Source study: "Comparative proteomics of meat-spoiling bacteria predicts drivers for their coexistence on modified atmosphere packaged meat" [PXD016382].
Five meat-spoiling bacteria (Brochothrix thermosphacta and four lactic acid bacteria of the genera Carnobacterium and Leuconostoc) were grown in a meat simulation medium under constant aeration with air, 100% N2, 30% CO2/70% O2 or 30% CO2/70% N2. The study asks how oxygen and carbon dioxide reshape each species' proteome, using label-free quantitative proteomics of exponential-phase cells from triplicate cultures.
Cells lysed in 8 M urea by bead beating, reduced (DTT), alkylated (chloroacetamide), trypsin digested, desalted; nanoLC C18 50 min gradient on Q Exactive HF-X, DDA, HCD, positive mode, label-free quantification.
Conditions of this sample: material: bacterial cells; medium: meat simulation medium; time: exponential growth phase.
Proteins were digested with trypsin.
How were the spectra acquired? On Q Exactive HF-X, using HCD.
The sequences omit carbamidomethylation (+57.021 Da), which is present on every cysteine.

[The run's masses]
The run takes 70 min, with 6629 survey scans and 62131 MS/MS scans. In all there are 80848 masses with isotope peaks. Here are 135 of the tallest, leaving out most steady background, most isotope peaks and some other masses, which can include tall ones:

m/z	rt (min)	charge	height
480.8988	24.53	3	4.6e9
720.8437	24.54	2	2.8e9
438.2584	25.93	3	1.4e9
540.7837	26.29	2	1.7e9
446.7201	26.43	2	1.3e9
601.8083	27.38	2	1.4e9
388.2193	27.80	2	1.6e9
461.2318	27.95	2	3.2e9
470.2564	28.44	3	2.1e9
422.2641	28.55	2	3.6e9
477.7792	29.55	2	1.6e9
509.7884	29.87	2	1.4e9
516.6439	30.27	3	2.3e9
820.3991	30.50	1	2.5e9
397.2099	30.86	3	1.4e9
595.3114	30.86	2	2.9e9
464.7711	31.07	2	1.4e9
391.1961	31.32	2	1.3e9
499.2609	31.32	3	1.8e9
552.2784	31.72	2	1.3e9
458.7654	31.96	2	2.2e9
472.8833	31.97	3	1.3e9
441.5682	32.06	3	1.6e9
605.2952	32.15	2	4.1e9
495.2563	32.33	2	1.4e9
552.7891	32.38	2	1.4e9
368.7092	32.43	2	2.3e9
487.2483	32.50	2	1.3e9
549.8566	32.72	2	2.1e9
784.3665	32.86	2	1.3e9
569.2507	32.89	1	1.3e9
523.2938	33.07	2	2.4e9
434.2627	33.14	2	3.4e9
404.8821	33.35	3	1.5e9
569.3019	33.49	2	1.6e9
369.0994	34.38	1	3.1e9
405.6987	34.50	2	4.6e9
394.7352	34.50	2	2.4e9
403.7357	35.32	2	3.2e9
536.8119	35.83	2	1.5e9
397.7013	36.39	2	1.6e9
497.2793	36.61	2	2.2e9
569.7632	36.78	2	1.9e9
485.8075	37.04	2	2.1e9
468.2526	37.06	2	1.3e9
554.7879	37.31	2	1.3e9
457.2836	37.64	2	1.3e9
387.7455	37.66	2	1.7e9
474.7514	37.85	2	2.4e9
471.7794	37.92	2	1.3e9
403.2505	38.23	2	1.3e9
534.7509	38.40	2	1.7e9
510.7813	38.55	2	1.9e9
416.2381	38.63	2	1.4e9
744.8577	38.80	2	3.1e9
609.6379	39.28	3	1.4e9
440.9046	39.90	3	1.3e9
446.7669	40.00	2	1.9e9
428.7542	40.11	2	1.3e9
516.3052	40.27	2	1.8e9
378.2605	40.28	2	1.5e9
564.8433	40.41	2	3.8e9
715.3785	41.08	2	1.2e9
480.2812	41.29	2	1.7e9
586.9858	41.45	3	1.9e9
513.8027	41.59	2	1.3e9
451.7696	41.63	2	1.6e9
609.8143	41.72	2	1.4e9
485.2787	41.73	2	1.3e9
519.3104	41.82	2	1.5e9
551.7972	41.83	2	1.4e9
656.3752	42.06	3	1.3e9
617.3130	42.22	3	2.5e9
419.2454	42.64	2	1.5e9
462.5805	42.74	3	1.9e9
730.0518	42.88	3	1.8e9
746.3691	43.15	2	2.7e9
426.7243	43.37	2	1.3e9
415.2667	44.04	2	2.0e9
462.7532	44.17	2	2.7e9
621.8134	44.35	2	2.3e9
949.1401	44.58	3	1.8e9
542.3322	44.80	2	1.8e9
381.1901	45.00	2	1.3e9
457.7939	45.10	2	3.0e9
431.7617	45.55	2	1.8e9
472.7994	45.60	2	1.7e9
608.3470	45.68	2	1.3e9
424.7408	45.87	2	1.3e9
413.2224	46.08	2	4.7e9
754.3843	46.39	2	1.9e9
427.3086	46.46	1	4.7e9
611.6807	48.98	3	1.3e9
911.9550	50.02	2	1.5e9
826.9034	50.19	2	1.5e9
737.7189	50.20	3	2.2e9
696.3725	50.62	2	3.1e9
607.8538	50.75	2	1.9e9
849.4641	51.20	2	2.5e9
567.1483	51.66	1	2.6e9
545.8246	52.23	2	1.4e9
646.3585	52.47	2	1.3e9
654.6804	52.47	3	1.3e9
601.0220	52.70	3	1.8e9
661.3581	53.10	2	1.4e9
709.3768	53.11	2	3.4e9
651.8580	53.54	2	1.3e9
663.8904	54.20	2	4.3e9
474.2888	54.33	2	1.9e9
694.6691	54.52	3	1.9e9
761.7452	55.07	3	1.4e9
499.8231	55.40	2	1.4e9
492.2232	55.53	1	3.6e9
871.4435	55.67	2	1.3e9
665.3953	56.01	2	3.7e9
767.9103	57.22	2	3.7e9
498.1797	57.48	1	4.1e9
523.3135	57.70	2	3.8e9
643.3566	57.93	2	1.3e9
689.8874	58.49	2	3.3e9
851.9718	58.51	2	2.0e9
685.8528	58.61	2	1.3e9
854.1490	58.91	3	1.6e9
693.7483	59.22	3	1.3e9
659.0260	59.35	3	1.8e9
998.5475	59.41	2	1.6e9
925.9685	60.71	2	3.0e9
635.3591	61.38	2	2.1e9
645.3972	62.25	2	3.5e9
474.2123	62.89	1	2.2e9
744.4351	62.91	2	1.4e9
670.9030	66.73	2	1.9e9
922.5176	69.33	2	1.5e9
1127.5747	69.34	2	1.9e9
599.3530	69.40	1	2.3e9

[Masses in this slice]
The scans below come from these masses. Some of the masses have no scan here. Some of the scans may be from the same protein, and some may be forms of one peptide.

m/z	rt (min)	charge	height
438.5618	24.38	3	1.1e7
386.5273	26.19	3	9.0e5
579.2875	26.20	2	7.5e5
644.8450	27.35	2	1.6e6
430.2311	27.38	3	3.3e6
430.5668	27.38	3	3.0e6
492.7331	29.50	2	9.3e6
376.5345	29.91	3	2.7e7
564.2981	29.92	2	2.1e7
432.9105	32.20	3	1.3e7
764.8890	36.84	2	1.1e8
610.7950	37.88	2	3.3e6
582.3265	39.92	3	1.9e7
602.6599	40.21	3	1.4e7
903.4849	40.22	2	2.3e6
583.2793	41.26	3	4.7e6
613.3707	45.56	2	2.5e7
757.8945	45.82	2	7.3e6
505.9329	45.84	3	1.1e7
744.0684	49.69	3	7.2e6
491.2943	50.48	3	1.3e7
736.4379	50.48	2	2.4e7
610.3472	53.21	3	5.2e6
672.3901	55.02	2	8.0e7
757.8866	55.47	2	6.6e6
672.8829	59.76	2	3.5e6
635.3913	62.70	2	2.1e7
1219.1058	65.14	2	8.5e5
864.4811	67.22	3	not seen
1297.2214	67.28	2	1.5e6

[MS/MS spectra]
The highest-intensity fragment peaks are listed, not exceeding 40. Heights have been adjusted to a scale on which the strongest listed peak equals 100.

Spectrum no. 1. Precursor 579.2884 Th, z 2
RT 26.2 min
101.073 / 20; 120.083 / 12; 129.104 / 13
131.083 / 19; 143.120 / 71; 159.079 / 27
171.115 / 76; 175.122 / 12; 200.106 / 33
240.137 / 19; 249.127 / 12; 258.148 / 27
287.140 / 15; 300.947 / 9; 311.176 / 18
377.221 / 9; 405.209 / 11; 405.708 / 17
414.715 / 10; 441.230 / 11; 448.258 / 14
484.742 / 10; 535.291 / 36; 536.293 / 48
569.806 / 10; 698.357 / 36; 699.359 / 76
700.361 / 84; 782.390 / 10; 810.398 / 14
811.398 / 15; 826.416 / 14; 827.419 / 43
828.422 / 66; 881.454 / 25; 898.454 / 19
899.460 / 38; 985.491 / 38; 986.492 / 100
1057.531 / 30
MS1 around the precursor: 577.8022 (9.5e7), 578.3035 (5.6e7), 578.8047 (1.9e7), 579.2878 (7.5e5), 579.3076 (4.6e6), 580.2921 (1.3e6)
Ions assigned: y8 (881.454), y8^2 (441.230), a2 (249.127), imm F (120.083)
Candidate: FETDKTAMSK 60%

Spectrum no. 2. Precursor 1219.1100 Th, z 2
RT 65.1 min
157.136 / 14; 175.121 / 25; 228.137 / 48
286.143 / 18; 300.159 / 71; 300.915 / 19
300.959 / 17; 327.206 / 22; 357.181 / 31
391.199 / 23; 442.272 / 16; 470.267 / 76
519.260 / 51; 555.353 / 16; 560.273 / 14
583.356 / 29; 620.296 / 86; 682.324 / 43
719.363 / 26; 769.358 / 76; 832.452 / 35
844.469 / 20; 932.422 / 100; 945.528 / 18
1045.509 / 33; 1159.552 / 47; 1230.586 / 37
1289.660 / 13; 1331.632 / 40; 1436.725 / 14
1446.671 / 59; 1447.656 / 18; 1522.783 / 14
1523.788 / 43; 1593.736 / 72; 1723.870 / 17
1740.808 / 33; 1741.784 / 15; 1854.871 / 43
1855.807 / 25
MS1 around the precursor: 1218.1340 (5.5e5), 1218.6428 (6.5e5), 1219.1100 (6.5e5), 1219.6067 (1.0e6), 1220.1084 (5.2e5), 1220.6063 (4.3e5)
Ions assigned: y1 +R (175.121), y3 +SE (391.199), y5 +GA (519.260), y6 +Y (682.324), y7 +S (769.358), y8 +Y (932.422), y9 +I (1045.509), y10 +N (1159.552), y11 +A (1230.586), y12 +T (1331.632), y13 +D (1446.671), y14 +F (1593.736), y15 +F (1740.808), b3 +ALD (300.159), b5 +LG (470.267), b6 +I (583.356), b8 +NF (844.469), a2 (157.136), a5 (442.272), internal-DLG (286.143)
Candidate: ALDLGINFFDTANIYSYGASER 99%
Likely co-fragmented peptide: LNVEAGETVSFDEVILVGGEETK (2+, m/z 1218.13): b2 (228.137), b3 (327.206), y6 (620.296), y7 (719.363), y8 (832.452), y14 (1522.783)

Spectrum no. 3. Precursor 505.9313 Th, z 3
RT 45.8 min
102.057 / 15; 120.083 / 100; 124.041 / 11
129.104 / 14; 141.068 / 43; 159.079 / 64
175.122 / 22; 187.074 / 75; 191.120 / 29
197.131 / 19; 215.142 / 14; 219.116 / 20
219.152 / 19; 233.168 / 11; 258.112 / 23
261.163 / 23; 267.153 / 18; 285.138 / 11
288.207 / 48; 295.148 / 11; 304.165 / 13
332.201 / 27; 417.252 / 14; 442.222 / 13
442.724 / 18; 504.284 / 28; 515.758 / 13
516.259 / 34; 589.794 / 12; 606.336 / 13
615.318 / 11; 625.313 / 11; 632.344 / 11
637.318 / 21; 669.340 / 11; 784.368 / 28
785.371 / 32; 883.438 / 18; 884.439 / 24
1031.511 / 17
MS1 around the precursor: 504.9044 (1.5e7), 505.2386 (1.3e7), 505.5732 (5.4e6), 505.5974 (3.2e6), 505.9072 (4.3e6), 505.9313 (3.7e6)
Ions assigned: y1 +R (175.122), y2 +E (304.165), y3 +L (417.252), y4 +S (504.284), y5 +Q (632.344), b7 (883.438), b7^2 (442.222), y5-17 (615.318), b5-18 (637.318), a1 (102.057), a2 (215.142), imm F (120.083), b7^2 13C (442.724), b7 13C (884.439)
Candidate: EIFHQLDQSLER picked at isotope +1 90%

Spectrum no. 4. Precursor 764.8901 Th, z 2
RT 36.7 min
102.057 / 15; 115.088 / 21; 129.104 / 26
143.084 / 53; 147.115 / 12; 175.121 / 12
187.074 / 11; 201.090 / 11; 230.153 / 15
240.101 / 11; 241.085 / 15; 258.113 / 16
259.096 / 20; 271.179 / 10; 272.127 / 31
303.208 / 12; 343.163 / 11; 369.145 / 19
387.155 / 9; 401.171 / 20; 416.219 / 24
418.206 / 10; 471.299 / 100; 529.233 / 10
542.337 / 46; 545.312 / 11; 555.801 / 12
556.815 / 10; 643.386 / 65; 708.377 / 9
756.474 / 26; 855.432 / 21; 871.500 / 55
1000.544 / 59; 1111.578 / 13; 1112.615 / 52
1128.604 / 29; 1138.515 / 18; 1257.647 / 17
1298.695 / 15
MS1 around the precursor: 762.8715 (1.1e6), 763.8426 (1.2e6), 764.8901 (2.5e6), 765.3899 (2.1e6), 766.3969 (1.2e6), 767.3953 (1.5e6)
Ions assigned: y1 +K (147.115), y3 +GV (303.208), y5 +PA (471.299), y6 +A (542.337), y7 +T (643.386), y8 +L (756.474), y9 +D (871.500), y10 +E (1000.544), y11 +Q (1128.604), y12 +E (1257.647), b2 +AA (143.084), b3 +E (272.127), b4 +E (401.171), b5 +Q (529.233), y1-18 (129.104), y11-17 (1111.578), y11-18^2 (555.801), b11-17 (1138.515), a2 (115.088), internal-AE (201.090), internal-EQ-18 (240.101), internal-EE-18 (241.085), internal-EQ (258.113), internal-EE (259.096), internal-EEQ-18 (369.145), internal-EEQ (387.155), imm E (102.057)
Candidate: AAEEQEDLTAPAGVK 99%

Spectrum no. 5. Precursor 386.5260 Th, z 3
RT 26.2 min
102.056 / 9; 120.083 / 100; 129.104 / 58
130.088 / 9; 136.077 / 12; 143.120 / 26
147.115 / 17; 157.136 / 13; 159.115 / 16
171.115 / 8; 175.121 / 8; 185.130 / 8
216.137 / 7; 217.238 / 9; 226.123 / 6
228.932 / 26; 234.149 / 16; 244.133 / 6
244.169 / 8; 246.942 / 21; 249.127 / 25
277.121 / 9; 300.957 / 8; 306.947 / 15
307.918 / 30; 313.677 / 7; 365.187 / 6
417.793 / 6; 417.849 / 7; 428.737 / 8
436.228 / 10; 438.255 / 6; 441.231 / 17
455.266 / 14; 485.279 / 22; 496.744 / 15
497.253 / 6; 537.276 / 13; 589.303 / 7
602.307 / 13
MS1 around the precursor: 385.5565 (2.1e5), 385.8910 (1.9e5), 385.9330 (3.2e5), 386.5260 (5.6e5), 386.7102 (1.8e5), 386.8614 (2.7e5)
Ions assigned: y1 +K (147.115), y2 +S (234.149), y3 +M (365.187), y4 +A (436.228), y5 +T (537.276), y8^2 +TDK (441.231), b2 +FE (277.121), y1-18 (129.104), y1-17 (130.088), y2-18 (216.137), y9-18^2 (496.744), a2 (249.127), imm E (102.056), imm F (120.083)
Candidate: FETDKTAMSK 99%

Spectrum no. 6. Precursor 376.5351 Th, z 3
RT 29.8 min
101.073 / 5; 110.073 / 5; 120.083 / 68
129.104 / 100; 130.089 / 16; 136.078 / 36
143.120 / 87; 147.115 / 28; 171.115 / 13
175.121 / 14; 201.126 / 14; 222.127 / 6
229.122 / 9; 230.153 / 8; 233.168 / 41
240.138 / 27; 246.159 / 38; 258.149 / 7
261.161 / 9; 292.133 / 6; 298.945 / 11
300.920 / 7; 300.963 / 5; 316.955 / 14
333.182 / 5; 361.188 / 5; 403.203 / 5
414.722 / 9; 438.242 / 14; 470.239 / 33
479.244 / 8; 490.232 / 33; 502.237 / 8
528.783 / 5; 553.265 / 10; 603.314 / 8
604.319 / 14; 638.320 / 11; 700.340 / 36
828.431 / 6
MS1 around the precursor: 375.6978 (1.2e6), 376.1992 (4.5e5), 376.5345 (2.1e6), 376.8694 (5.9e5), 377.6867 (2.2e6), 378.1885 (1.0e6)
Ions assigned: y1 +K (147.115), y3 +YQ (438.242), y4 +D (553.265), y5 +F (700.340), y6 +K (828.431), y6^2 (414.722), y7^2 +E (479.244), y8^2 +V (528.783), b2 +AV (171.115), y1-18 (129.104), y1-17 (130.089), y2-17 (258.149), y7-18^2 (470.239), a2 (143.120), internal-VE-28 (201.126), internal-VE (229.122), internal-YQ (292.133), imm Q (101.073), imm F (120.083), imm Y (136.078)
Candidate: AVEKFDYQK 99%

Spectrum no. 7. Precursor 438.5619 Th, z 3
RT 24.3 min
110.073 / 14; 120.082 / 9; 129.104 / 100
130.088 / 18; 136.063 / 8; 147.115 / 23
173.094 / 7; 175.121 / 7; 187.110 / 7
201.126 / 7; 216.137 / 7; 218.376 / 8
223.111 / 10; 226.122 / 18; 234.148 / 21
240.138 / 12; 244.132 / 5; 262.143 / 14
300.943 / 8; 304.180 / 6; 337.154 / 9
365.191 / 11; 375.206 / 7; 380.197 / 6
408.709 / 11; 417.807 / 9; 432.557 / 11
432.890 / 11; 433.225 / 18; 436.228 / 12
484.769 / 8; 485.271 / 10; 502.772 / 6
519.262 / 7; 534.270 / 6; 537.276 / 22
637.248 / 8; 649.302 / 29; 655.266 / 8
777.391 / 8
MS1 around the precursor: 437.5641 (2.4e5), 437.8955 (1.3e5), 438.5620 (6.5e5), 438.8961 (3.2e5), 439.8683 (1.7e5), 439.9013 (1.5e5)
Compared with scan 5, this peptide measures about 156.11 Da heavier. The peaks in common include that scan's y1, y2, y3, y4 and y5. Shifted by that mass: that scan's b2 to 433.225 (b3 here).
Ions assigned: y1 +K (147.115), y2 +S (234.148), y3 +M (365.191), y4 +A (436.228), y5 +T (537.276), b2 +RF (304.180), b3 +E (433.225), b4 +T (534.270), b5 +D (649.302), b6 +K (777.391), y1-18 (129.104), y1-17 (130.088), y2-18 (216.137), y5-18 (519.262), b6-18^2 (380.197), precursor-18^3 (432.557), internal-TA (173.094), internal-DK (244.132), imm F (120.082), precursor-18^3 13C (432.890)
Candidate: RFETDKTAMSK 99%

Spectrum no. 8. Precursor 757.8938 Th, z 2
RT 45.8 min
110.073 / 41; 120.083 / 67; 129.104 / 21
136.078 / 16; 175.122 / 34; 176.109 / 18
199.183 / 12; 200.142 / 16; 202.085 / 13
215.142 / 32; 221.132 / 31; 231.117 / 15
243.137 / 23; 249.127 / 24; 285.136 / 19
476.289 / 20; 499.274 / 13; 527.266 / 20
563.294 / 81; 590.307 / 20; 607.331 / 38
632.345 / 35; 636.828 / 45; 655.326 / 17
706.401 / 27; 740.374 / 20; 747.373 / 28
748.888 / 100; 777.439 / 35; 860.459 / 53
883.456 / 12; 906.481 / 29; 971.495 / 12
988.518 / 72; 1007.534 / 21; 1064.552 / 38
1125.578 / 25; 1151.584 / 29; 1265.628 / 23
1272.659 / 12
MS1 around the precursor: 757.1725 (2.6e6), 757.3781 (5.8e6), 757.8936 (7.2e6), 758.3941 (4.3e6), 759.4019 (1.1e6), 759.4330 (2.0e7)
Ions assigned: y1 +R (175.122), y5 (632.345), y6 +D (747.373), y7 +L (860.459), y8 +Q (988.518), y9 +H (1125.578), y9^2 (563.294), y10 +F (1272.659), y10^2 (636.828), b2 +EI (243.137), b4 +FH (527.266), b5 +Q (655.326), y8-17 (971.495), a2 (215.142), a4 (499.274), precursor-18^2 (748.888), internal-FH (285.136), imm H (110.073), imm F (120.083)
Candidate: EIFHQLDQSLER 99%
Likely co-fragmented peptide: FTNSGTEAVMSTIR (2+, m/z 757.38): b2 (249.127), y4 (476.289), y5 (607.331), y6 (706.401), y7 (777.439), y8 (906.481), y9 (1007.534), y10 (1064.552), y11 (1151.584), y12 (1265.628)

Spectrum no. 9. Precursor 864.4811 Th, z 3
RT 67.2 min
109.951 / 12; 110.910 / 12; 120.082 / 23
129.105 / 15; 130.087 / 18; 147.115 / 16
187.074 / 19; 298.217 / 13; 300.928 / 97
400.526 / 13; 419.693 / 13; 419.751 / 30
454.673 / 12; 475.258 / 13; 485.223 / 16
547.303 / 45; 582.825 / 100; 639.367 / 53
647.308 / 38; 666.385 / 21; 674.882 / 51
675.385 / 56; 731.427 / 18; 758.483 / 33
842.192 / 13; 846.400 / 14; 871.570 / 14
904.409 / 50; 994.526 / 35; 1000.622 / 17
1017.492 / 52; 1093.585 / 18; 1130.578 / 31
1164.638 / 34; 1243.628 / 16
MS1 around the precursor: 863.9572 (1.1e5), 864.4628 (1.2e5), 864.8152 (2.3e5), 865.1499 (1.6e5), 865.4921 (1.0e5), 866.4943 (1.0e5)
Ions assigned: y1 +K (147.115), y4 +QEA (475.258), y6 +GD (647.308), y8 +EQ (904.409), y9 +I (1017.492), y10 +L (1130.578), b9 (994.526), b10 +V (1093.585), b11 +A (1164.638), y1-18 (129.105), y1-17 (130.087), internal-LAL (298.217)
Candidate: VPLLNAQEEVALALLIEQGDQEAK 90%

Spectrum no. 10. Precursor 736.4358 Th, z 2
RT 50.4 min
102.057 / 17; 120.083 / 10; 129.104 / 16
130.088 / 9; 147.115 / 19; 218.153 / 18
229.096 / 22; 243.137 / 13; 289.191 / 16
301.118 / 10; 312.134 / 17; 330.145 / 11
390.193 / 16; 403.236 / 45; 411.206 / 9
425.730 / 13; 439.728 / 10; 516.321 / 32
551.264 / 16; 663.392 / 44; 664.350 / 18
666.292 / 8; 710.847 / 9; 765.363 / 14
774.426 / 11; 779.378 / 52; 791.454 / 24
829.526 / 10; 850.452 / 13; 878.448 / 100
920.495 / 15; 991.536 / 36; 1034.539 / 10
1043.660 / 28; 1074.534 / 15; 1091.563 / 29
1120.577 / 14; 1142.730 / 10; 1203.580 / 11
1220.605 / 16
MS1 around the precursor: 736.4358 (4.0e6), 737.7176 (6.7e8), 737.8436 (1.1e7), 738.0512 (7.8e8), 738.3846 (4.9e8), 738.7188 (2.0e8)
Ions assigned: y1 +K (147.115), y7 (829.526), y9 +TL (1043.660), y10 +V (1142.730), b2 +NN (229.096), b3 +T (330.145), y1-18 (129.104), y1-17 (130.088), b3-18 (312.134), b4-18 (411.206), imm E (102.057)
Candidate: NNTVTLLEQAIKK 90%

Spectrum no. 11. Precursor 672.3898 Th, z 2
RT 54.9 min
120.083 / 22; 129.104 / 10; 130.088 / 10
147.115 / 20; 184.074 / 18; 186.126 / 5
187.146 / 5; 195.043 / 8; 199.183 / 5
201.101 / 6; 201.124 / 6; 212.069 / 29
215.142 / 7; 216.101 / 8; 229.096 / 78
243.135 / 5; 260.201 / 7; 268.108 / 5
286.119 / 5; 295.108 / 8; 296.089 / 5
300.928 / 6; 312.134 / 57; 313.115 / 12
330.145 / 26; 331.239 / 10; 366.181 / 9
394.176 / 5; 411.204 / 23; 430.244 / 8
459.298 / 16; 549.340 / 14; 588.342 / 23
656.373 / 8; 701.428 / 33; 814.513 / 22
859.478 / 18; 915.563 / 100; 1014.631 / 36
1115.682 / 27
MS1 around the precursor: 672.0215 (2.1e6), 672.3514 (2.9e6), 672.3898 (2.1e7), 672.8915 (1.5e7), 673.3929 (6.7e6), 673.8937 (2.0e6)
Compared with scan 10, the neutral mass is about 128.09 Da lighter. Recurring here: that scan's b2, b3 and y1. Moved by the same mass: scan 10's y7 to 701.428 (y6 here), y9 to 915.563 (y8 here), y10 to 1014.631 (y9 here).
Ions assigned: y1 +K (147.115), y2 +I (260.201), y3 +A (331.239), y4 +Q (459.298), y5 +E (588.342), y6 +L (701.428), y7 +L (814.513), y8 +T (915.563), y9 +V (1014.631), y10 +T (1115.682), b2 +NN (229.096), b3 +T (330.145), y1-18 (129.104), y1-17 (130.088), y10-18^2 (549.340), b2-17 (212.069), b3-18 (312.134), b3-17 (313.115), b4-18 (411.204), a2 (201.101), internal-TL-28 (187.146), internal-TV (201.124), internal-TL (215.142), internal-NT (216.101), internal-LE (243.135)
Candidate: NNTVTLLEQAIK 99%

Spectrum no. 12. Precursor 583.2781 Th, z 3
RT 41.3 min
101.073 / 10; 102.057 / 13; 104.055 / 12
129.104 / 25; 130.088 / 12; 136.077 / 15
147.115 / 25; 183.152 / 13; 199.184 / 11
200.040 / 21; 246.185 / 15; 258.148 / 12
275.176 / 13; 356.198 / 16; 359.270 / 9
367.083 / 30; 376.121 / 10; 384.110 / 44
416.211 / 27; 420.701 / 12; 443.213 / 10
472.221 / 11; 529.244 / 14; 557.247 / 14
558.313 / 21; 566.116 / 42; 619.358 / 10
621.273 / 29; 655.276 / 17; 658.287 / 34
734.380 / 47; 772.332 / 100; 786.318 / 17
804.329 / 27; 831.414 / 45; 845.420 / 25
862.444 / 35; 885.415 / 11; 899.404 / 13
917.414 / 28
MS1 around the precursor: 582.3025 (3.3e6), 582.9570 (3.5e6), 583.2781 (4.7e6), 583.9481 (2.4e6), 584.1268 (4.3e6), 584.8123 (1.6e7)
Ions assigned: y1 +K (147.115), y2 +Q (275.176), y5 +CAD (621.273), y7 +PL (831.414), y7^2 (416.211), b6 (804.329), b7 +L (917.414), y1-18 (129.104), y1-17 (130.088), y2-17 (258.148), b5-18 (655.276), b6-18 (786.318), b7-18 (899.404), a1 (102.057), internal-PLCAD (557.247), imm Q (101.073), imm M (104.055)
Candidate: EEEREMLPLCADQK 90%

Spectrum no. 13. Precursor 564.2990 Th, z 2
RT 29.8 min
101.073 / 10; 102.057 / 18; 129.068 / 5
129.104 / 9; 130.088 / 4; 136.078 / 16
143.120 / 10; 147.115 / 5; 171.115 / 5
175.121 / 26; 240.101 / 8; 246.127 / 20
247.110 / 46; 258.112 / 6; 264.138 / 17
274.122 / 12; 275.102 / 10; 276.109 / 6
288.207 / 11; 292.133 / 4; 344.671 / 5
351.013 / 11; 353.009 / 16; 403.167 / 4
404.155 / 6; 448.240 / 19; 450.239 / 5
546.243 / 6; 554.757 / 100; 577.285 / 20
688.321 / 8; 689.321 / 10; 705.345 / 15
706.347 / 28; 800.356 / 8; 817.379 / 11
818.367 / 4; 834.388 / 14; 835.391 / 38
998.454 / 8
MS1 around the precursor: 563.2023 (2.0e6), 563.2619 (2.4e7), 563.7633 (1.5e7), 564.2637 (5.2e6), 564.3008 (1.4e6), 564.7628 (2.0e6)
Ions assigned: y1 +K (147.115), b2 +AV (171.115), y1-17 (130.088), b7-18 (835.391), a2 (143.120), imm Y (136.078)
Candidate: AVEKFDYQK 90%

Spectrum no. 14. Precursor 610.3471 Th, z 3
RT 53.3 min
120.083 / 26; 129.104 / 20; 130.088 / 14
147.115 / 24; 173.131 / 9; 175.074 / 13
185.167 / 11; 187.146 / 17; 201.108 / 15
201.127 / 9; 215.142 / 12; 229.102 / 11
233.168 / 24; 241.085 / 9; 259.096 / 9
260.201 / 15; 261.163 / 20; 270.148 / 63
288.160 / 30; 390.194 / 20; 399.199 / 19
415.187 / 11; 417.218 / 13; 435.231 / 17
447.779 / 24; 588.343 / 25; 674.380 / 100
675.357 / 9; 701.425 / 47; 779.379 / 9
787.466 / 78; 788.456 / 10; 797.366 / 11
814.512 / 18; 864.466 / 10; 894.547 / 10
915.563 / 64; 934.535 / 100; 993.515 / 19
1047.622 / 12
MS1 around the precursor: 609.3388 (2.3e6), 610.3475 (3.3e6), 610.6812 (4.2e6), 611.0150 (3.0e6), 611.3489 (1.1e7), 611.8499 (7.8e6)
Relative to scan 11, the neutral mass is about 485.25 Da heavier. Recurring here: that scan's y1, y2, y5, y6, y7 and y8.
Ions assigned: y1 +K (147.115), y2 +I (260.201), y5 +EQA (588.343), y6 +L (701.425), y7 +L (814.512), y8 +T (915.563), b2 +EE (259.096), y1-18 (129.104), y1-17 (130.088), b2-18 (241.085), b7-18^2 (399.199)
Candidate: EEVKNNTVTLLEQAIK 90%

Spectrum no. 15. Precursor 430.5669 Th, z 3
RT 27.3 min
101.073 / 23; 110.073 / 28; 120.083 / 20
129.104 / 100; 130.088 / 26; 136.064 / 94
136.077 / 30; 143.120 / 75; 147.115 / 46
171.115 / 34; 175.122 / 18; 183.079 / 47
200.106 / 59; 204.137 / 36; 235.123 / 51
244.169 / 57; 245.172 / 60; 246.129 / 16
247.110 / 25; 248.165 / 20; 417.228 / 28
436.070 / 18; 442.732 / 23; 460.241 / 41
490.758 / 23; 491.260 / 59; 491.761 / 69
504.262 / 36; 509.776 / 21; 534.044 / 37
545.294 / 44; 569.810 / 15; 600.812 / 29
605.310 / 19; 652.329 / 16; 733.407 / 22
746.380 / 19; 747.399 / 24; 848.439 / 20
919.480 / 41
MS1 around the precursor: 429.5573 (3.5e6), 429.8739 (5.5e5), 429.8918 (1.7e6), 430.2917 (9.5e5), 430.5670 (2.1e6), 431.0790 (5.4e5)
Ions assigned: y1 +K (147.115), y2 +T (248.165), y5 +NGW (605.310), y6 +K (733.407), y7 +D (848.439), y8 +A (919.480), y8^2 (460.241), y9^2 +V (509.776), y10^2 +A (545.294), b2 +AQ (200.106), y1-18 (129.104), y1-17 (130.088), y11-17^2 (600.812), b2-17 (183.079), imm Q (101.073)
Candidate: AQAVADKNGWTK picked at isotope +1 99%

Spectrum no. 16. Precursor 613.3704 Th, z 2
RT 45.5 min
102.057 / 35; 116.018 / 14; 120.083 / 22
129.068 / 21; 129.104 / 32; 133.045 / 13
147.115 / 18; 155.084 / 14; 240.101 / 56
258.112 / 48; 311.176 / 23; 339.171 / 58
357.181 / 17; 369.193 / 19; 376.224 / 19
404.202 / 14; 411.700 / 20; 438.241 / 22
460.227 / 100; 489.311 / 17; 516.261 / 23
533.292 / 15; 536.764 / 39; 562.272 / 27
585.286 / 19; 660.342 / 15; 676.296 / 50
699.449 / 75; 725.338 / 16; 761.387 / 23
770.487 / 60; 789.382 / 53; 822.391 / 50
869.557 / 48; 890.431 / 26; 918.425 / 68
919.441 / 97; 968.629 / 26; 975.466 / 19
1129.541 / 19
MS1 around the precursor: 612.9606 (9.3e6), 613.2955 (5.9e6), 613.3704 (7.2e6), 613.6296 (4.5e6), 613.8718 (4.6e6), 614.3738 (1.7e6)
Ions assigned: y1 +K (147.115), y4 +GAT (376.224), y5 +I (489.311), y7 +PI (699.449), y8 +A (770.487), y9 +V (869.557), y10 +V (968.629), b2 +EQ (258.112), b3 +V (357.181), y1-18 (129.104), b2-18 (240.101), b3-18 (339.171), b4-18 (438.241), a1 (102.057)
Candidate: EQVVAPIIGATK 99%

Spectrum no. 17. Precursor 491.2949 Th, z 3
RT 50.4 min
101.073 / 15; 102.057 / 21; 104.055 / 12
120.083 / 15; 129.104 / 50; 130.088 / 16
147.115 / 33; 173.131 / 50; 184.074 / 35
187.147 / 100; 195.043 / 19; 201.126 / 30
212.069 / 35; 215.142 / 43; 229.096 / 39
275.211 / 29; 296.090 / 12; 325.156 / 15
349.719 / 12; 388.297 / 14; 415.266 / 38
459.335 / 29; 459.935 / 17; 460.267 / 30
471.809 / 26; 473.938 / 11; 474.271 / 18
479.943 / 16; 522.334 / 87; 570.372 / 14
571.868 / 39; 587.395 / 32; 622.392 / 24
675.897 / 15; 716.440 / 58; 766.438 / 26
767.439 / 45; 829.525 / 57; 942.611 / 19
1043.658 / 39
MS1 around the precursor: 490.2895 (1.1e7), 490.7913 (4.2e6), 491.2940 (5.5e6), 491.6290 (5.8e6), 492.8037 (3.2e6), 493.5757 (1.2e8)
The same neutral mass as scan 10, at another charge and at about the same time. Recurring here: that scan's b2, y1, y7 and y9.
Ions assigned: y1 +K (147.115), y2 +K (275.211), y3 +I (388.297), y4 +A (459.335), y5 +Q (587.395), y6 +E (716.440), y7 +L (829.525), y7^2 (415.266), y8 +L (942.611), y8^2 (471.809), y9 +T (1043.658), y9^2 (522.334), y10^2 +V (571.868), y11^2 +T (622.392), b2 +NN (229.096), y1-18 (129.104), y1-17 (130.088), y5-17 (570.372), y6-18^2 (349.719), b2-17 (212.069), internal-TV-28 (173.131), internal-TL-28 (187.147), internal-TV (201.126), internal-TL (215.142), imm Q (101.073), imm E (102.057)
Candidate: NNTVTLLEQAIKK 99%

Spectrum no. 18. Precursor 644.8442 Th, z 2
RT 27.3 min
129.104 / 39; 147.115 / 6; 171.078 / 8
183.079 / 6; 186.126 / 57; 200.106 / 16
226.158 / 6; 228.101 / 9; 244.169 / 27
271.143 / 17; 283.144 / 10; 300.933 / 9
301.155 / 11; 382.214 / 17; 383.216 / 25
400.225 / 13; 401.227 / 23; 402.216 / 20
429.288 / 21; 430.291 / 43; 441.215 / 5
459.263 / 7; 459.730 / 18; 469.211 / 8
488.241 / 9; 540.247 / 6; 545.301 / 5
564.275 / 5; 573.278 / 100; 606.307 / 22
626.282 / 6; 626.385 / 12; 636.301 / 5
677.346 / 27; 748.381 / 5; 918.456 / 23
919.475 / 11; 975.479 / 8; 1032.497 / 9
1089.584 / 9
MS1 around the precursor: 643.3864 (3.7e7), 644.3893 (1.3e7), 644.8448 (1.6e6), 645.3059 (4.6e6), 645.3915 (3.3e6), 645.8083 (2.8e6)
Ions assigned: y1 +K (147.115), y8 (919.475), y10 +AV (1089.584), b2 +AQ (200.106), b3 +A (271.143), y1-18 (129.104), b2-17 (183.079)
Candidate: AQAVADKNGWTK 90%

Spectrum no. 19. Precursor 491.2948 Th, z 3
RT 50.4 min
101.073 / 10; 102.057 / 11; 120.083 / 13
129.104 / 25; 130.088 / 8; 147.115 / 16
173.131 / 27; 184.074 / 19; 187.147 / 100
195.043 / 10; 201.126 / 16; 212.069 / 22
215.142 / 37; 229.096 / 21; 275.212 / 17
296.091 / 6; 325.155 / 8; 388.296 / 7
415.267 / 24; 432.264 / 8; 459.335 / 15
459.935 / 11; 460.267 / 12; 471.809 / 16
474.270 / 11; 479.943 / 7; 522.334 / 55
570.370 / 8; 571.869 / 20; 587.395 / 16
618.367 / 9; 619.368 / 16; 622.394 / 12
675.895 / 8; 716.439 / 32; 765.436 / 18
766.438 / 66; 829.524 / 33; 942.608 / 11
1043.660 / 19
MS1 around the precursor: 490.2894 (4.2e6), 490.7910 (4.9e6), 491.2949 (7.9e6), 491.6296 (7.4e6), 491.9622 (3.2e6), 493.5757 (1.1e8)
The same precursor as scan 17 and at about the same time. The peaks in common include scan 17's y7, y7^2, y8, y8^2, y9, y9^2, y10^2 and y11^2.
Ions assigned: y1 +K (147.115), y2 +K (275.212), y3 +I (388.296), y4 +A (459.335), y5 +Q (587.395), y6 +E (716.439), y7 +L (829.524), y7^2 (415.267), y8 +L (942.608), y8^2 (471.809), y9 +T (1043.660), y9^2 (522.334), y10^2 +V (571.869), y11^2 +T (622.394), b2 +NN (229.096), y1-18 (129.104), y1-17 (130.088), y5-17 (570.370), b2-17 (212.069), internal-TV-28 (173.131), internal-TL-28 (187.147), internal-TV (201.126), internal-TL (215.142), imm Q (101.073), imm E (102.057)
Candidate: NNTVTLLEQAIKK 99%

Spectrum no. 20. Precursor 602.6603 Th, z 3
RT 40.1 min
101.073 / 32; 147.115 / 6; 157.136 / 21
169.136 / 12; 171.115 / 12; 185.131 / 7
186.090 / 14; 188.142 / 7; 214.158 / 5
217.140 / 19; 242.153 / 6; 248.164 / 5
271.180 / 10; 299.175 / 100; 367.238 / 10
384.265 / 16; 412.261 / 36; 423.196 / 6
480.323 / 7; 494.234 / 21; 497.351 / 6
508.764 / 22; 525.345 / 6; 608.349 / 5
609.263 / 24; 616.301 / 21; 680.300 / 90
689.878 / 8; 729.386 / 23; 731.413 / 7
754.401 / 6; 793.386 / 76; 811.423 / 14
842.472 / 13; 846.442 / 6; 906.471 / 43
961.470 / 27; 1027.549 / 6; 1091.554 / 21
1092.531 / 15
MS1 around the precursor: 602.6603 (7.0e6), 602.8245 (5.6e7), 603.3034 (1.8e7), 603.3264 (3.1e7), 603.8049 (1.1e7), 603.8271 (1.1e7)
Ions assigned: y1 +K (147.115), y2 +T (248.164), y11^2 (608.349), y12^2 +Y (689.878), y13^2 +E (754.401), y14^2 +N (811.423), b2 +AL (185.131), b3 +N (299.175), a2 (157.136), a3 (271.180)
Candidate: ALNEYANRDEIVVATK 90%
Likely co-fragmented peptide: IGQLIADAM(+15.99)EK (2+, m/z 602.82): b2 (171.115), b4 (412.261), y3 (423.196), y4 (494.234), b5 (525.345), y5 (609.263), y6 (680.300), y7 (793.386), y8 (906.471), y10 (1091.554)

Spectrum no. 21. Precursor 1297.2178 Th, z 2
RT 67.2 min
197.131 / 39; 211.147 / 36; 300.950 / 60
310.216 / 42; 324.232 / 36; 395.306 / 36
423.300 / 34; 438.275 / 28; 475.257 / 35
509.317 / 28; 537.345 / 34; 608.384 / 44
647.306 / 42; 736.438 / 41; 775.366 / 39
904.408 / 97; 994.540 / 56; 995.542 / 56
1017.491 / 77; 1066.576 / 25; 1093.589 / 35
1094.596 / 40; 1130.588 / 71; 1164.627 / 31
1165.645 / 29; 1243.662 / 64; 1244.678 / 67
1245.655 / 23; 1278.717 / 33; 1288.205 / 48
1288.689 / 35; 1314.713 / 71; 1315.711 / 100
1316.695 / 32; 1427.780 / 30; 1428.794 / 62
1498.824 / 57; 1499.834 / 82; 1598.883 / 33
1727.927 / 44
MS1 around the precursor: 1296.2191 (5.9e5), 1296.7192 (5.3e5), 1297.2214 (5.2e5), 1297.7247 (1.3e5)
Ions assigned: y4 (475.257), y6 +GD (647.306), y7 +Q (775.366), y8 +E (904.408), y9 +I (1017.491), y10 +L (1130.588), y11 +L (1243.662), y12 +A (1314.713), y13 +L (1427.780), y14 +A (1498.824), b2 +VP (197.131), b3 +L (310.216), b4 +L (423.300), b5 +N (537.345), b6 +A (608.384), b7 +Q (736.438), b9 +EE (994.540), b10 +V (1093.589), b11 +A (1164.627), a4 (395.306), internal-PL (211.147), internal-PLL (324.232), internal-PLLN (438.275), internal-PLLNA (509.317), b9 13C (995.542), b10 13C (1094.596), y12 13C (1315.711), y13 13C (1428.794), y14 13C (1499.834)
Candidate: VPLLNAQEEVALALLIEQGDQEAK picked at isotope +2 99%

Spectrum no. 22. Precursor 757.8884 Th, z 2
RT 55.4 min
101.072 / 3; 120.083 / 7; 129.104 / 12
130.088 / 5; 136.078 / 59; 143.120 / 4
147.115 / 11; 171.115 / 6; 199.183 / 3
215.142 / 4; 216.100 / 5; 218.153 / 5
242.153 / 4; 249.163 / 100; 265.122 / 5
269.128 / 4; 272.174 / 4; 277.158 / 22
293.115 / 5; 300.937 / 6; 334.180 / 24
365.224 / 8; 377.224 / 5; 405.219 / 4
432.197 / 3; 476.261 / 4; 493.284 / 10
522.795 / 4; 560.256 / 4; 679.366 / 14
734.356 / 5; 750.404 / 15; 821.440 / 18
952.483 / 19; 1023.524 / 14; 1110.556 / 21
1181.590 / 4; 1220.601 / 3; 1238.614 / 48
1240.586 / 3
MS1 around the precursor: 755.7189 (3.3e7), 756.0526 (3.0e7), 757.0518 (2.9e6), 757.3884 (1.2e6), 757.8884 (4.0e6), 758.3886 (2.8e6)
Ions assigned: y1 +K (147.115), y2 +A (218.153), y3 +F (365.224), y4 +Q (493.284), y5 +W (679.366), y6 +A (750.404), y7 +A (821.440), y8 +M (952.483), y9 +A (1023.524), y10 +S (1110.556), y11 +A (1181.590), y12 +G (1238.614), b2 +YI (277.158), b3 +G (334.180), b4 +A (405.219), y1-18 (129.104), y1-17 (130.088), y4-17 (476.261), y12-18 (1220.601), a2 (249.163), a4 (377.224), internal-IG-28 (143.120), internal-IG (171.115), internal-GAS (216.100), internal-IGA (242.153), imm Q (101.072), imm F (120.083), imm Y (136.078)
Candidate: YIGASAMAAWQFAK 99%

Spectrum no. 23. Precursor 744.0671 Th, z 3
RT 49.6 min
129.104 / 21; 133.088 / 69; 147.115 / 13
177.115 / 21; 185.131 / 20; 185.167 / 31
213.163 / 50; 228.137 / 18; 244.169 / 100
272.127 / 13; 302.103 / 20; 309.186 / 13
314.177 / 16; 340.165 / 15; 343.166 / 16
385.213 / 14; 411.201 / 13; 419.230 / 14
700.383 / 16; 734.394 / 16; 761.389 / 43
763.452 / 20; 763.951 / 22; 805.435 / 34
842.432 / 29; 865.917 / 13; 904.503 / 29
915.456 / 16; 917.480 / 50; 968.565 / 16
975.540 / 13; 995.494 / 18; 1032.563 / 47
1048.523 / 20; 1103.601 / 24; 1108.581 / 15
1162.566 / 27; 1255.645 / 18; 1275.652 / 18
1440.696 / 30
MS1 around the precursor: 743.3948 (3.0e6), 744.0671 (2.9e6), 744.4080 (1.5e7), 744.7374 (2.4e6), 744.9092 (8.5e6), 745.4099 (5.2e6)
Ions assigned: -
Candidate: no peptide assigned

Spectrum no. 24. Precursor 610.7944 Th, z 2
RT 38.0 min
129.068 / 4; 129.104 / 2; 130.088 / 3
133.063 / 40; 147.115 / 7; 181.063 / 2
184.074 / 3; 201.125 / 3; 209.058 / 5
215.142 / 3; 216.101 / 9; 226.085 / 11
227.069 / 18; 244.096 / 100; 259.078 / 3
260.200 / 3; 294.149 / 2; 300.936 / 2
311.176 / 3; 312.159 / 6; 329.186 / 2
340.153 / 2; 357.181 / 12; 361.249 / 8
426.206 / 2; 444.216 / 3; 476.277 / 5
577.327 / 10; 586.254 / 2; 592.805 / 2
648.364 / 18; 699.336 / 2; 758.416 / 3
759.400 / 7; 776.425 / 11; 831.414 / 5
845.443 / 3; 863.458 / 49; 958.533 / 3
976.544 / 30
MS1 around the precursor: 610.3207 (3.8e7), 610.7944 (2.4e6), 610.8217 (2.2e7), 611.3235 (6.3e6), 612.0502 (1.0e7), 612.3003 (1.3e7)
Ions assigned: y1 +K (147.115), y7 (831.414), y1-18 (129.104), y1-17 (130.088), y4-17 (444.216), b2-18 (259.078)
Candidate: EM(+15.99)LPLCADQK 60%

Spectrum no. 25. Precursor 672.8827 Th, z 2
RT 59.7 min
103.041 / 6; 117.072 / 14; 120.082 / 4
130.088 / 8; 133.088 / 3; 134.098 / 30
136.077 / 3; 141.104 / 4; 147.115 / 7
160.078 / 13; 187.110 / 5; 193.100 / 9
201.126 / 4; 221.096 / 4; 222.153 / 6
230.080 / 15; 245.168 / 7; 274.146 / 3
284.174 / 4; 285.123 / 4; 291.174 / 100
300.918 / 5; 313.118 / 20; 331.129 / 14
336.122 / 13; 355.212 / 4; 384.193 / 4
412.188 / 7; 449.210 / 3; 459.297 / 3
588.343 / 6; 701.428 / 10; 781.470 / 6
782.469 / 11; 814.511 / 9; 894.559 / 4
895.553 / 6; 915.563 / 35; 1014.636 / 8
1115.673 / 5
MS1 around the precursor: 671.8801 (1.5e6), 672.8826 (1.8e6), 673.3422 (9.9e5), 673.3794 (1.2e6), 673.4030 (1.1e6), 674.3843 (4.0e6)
Against scan 11, this peptide measures about 0.99 Da heavier. Recurring here: that scan's y1, y4, y5, y6, y7, y8, y9 and y10. Moved by the same mass: scan 11's b2 to 230.080, b3 to 331.129.
Ions assigned: y1 +K (147.115), y4 +QAI (459.297), y5 +E (588.343), y6 +L (701.428), y7 +L (814.511), y8 +T (915.563), y9 +V (1014.636), y10 +T (1115.673), b2 +NN(+0.98) (230.080), b3 +T (331.129), y1-17 (130.088), b3-18 (313.118), b4-18 (412.188)
Candidate: NN(+0.98)TVTLLEQAIK 55%; N(+0.98)NTVTLLEQAIK 45%
The peaks do not settle the modification site.

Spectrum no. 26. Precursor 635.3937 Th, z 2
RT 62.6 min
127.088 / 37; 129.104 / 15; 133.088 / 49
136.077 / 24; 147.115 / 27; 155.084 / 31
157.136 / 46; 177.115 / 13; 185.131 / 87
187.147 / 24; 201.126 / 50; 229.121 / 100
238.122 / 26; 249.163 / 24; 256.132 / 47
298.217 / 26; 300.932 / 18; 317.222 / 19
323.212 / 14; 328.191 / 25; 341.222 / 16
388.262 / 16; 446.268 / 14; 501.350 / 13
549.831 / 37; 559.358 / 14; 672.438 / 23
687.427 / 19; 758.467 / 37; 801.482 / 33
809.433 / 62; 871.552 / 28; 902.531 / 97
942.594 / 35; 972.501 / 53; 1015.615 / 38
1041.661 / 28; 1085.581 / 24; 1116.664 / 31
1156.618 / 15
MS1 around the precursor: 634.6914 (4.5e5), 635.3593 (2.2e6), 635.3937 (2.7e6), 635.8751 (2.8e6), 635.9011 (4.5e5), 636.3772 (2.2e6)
Ions assigned: y1 +K (147.115), y3 +LQ (388.262), y4 +L (501.350), y5 +W (687.427), y6 +A (758.467), y7 +L (871.552), y8 +A (942.594), y9 +V (1041.661), b2 +VE (229.121), b3 +V (328.191), y1-18 (129.104), a2 (201.126)
Candidate: VEVALAWLLQK 99%
Likely co-fragmented peptide: IALYGVDFLMK (2+, m/z 635.36): b2 (185.131), b3 (298.217), y7 (809.433), y8 (972.501), y9 (1085.581), y10 (1156.618)

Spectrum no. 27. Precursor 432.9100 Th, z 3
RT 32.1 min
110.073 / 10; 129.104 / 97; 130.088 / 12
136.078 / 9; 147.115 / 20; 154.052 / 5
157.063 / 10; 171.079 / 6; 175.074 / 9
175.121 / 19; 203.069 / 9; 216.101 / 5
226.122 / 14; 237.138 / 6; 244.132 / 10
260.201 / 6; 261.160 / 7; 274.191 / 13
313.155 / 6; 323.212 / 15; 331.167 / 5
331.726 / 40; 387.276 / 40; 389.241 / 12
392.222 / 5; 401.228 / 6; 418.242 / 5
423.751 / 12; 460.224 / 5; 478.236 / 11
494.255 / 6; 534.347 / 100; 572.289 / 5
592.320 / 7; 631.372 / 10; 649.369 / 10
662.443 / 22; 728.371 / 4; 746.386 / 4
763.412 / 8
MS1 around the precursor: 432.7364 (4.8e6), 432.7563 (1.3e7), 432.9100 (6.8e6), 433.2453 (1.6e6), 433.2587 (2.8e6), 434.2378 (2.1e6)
Ions assigned: y1 +K (147.115), y2 +N (261.160), y8^2 (494.255), y10^2 +PV (592.320), y1-17 (130.088), y2-17 (244.132), imm H (110.073)
Candidate: IPVHM(+15.99)VETINK 90%

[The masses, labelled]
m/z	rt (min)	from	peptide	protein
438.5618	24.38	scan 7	RFETDKTAMSK	Aldo/keto reductase (A0AAW9K0N8)
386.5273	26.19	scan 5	FETDKTAMSK	Aldo/keto reductase (A0AAW9K0N8)
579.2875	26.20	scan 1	FETDKTAMSK (uncertain)	Aldo/keto reductase (A0AAW9K0N8), if the peptide is right
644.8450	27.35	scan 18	AQAVADKNGWTK	Aldo/keto reductase (A0AAW9K0N8)
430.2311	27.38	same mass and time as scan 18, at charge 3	AQAVADKNGWTK	Aldo/keto reductase (A0AAW9K0N8)
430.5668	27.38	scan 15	AQAVADKNGWTK picked at isotope +1	Aldo/keto reductase (A0AAW9K0N8)
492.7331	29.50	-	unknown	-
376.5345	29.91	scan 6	AVEKFDYQK	rpoD
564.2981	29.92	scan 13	AVEKFDYQK	rpoD
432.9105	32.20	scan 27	IPVHM(+15.99)VETINK	rpoD
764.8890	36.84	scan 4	AAEEQEDLTAPAGVK	rpoD
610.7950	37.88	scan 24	EM(+15.99)LPLCADQK (uncertain)	Aldo/keto reductase (A0AAW9K0N8), if the peptide is right
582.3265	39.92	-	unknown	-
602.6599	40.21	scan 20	ALNEYANRDEIVVATK	Aldo/keto reductase (A0AAW9K0N8)
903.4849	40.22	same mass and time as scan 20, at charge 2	ALNEYANRDEIVVATK	Aldo/keto reductase (A0AAW9K0N8)
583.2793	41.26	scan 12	EEEREMLPLCADQK	Aldo/keto reductase (A0AAW9K0N8)
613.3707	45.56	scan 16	EQVVAPIIGATK	Aldo/keto reductase (A0AAW9K0N8)
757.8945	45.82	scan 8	EIFHQLDQSLER	Aldo/keto reductase (A0AAW9K0N8)
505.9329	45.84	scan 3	EIFHQLDQSLER picked at isotope +1	Aldo/keto reductase (A0AAW9K0N8)
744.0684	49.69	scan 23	unknown	-
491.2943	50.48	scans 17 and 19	NNTVTLLEQAIKK	rpoD
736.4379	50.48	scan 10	NNTVTLLEQAIKK	rpoD
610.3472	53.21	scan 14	EEVKNNTVTLLEQAIK	rpoD
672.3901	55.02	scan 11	NNTVTLLEQAIK	rpoD
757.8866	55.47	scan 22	YIGASAMAAWQFAK	Aldo/keto reductase (A0AAW9K0N8)
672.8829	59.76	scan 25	NN(+0.98)TVTLLEQAIK (site uncertain)	rpoD
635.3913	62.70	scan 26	VEVALAWLLQK	Aldo/keto reductase (A0AAW9K0N8)
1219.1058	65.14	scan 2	ALDLGINFFDTANIYSYGASER	Aldo/keto reductase (A0AAW9K0N8)
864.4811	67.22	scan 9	VPLLNAQEEVALALLIEQGDQEAK	rpoD
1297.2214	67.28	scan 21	VPLLNAQEEVALALLIEQGDQEAK picked at isotope +2	rpoD

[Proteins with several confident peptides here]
- Scans 2, 3, 5, 7, 8, 12, 15, 16, 18, 20, 22 and 26: 10 peptides of Aldo/keto reductase (RAK27_17300, A0AAW9K0N8). These scans cover residues 47-68, 73-88, 106-117, 155-180, 194-207, 231-241 and 268-290 of its 326 residues. Scans 1 and 24 may belong here too.
- Scans 4, 6, 9, 10, 11, 13, 14, 17, 19, 21, 25 and 27: 7 peptides of RNA polymerase sigma factor SigA (rpoD, A0AAW9JNF9). These scans cover residues 5-21, 87-101, 116-139, 178-186 and 215-225 of its 375 residues.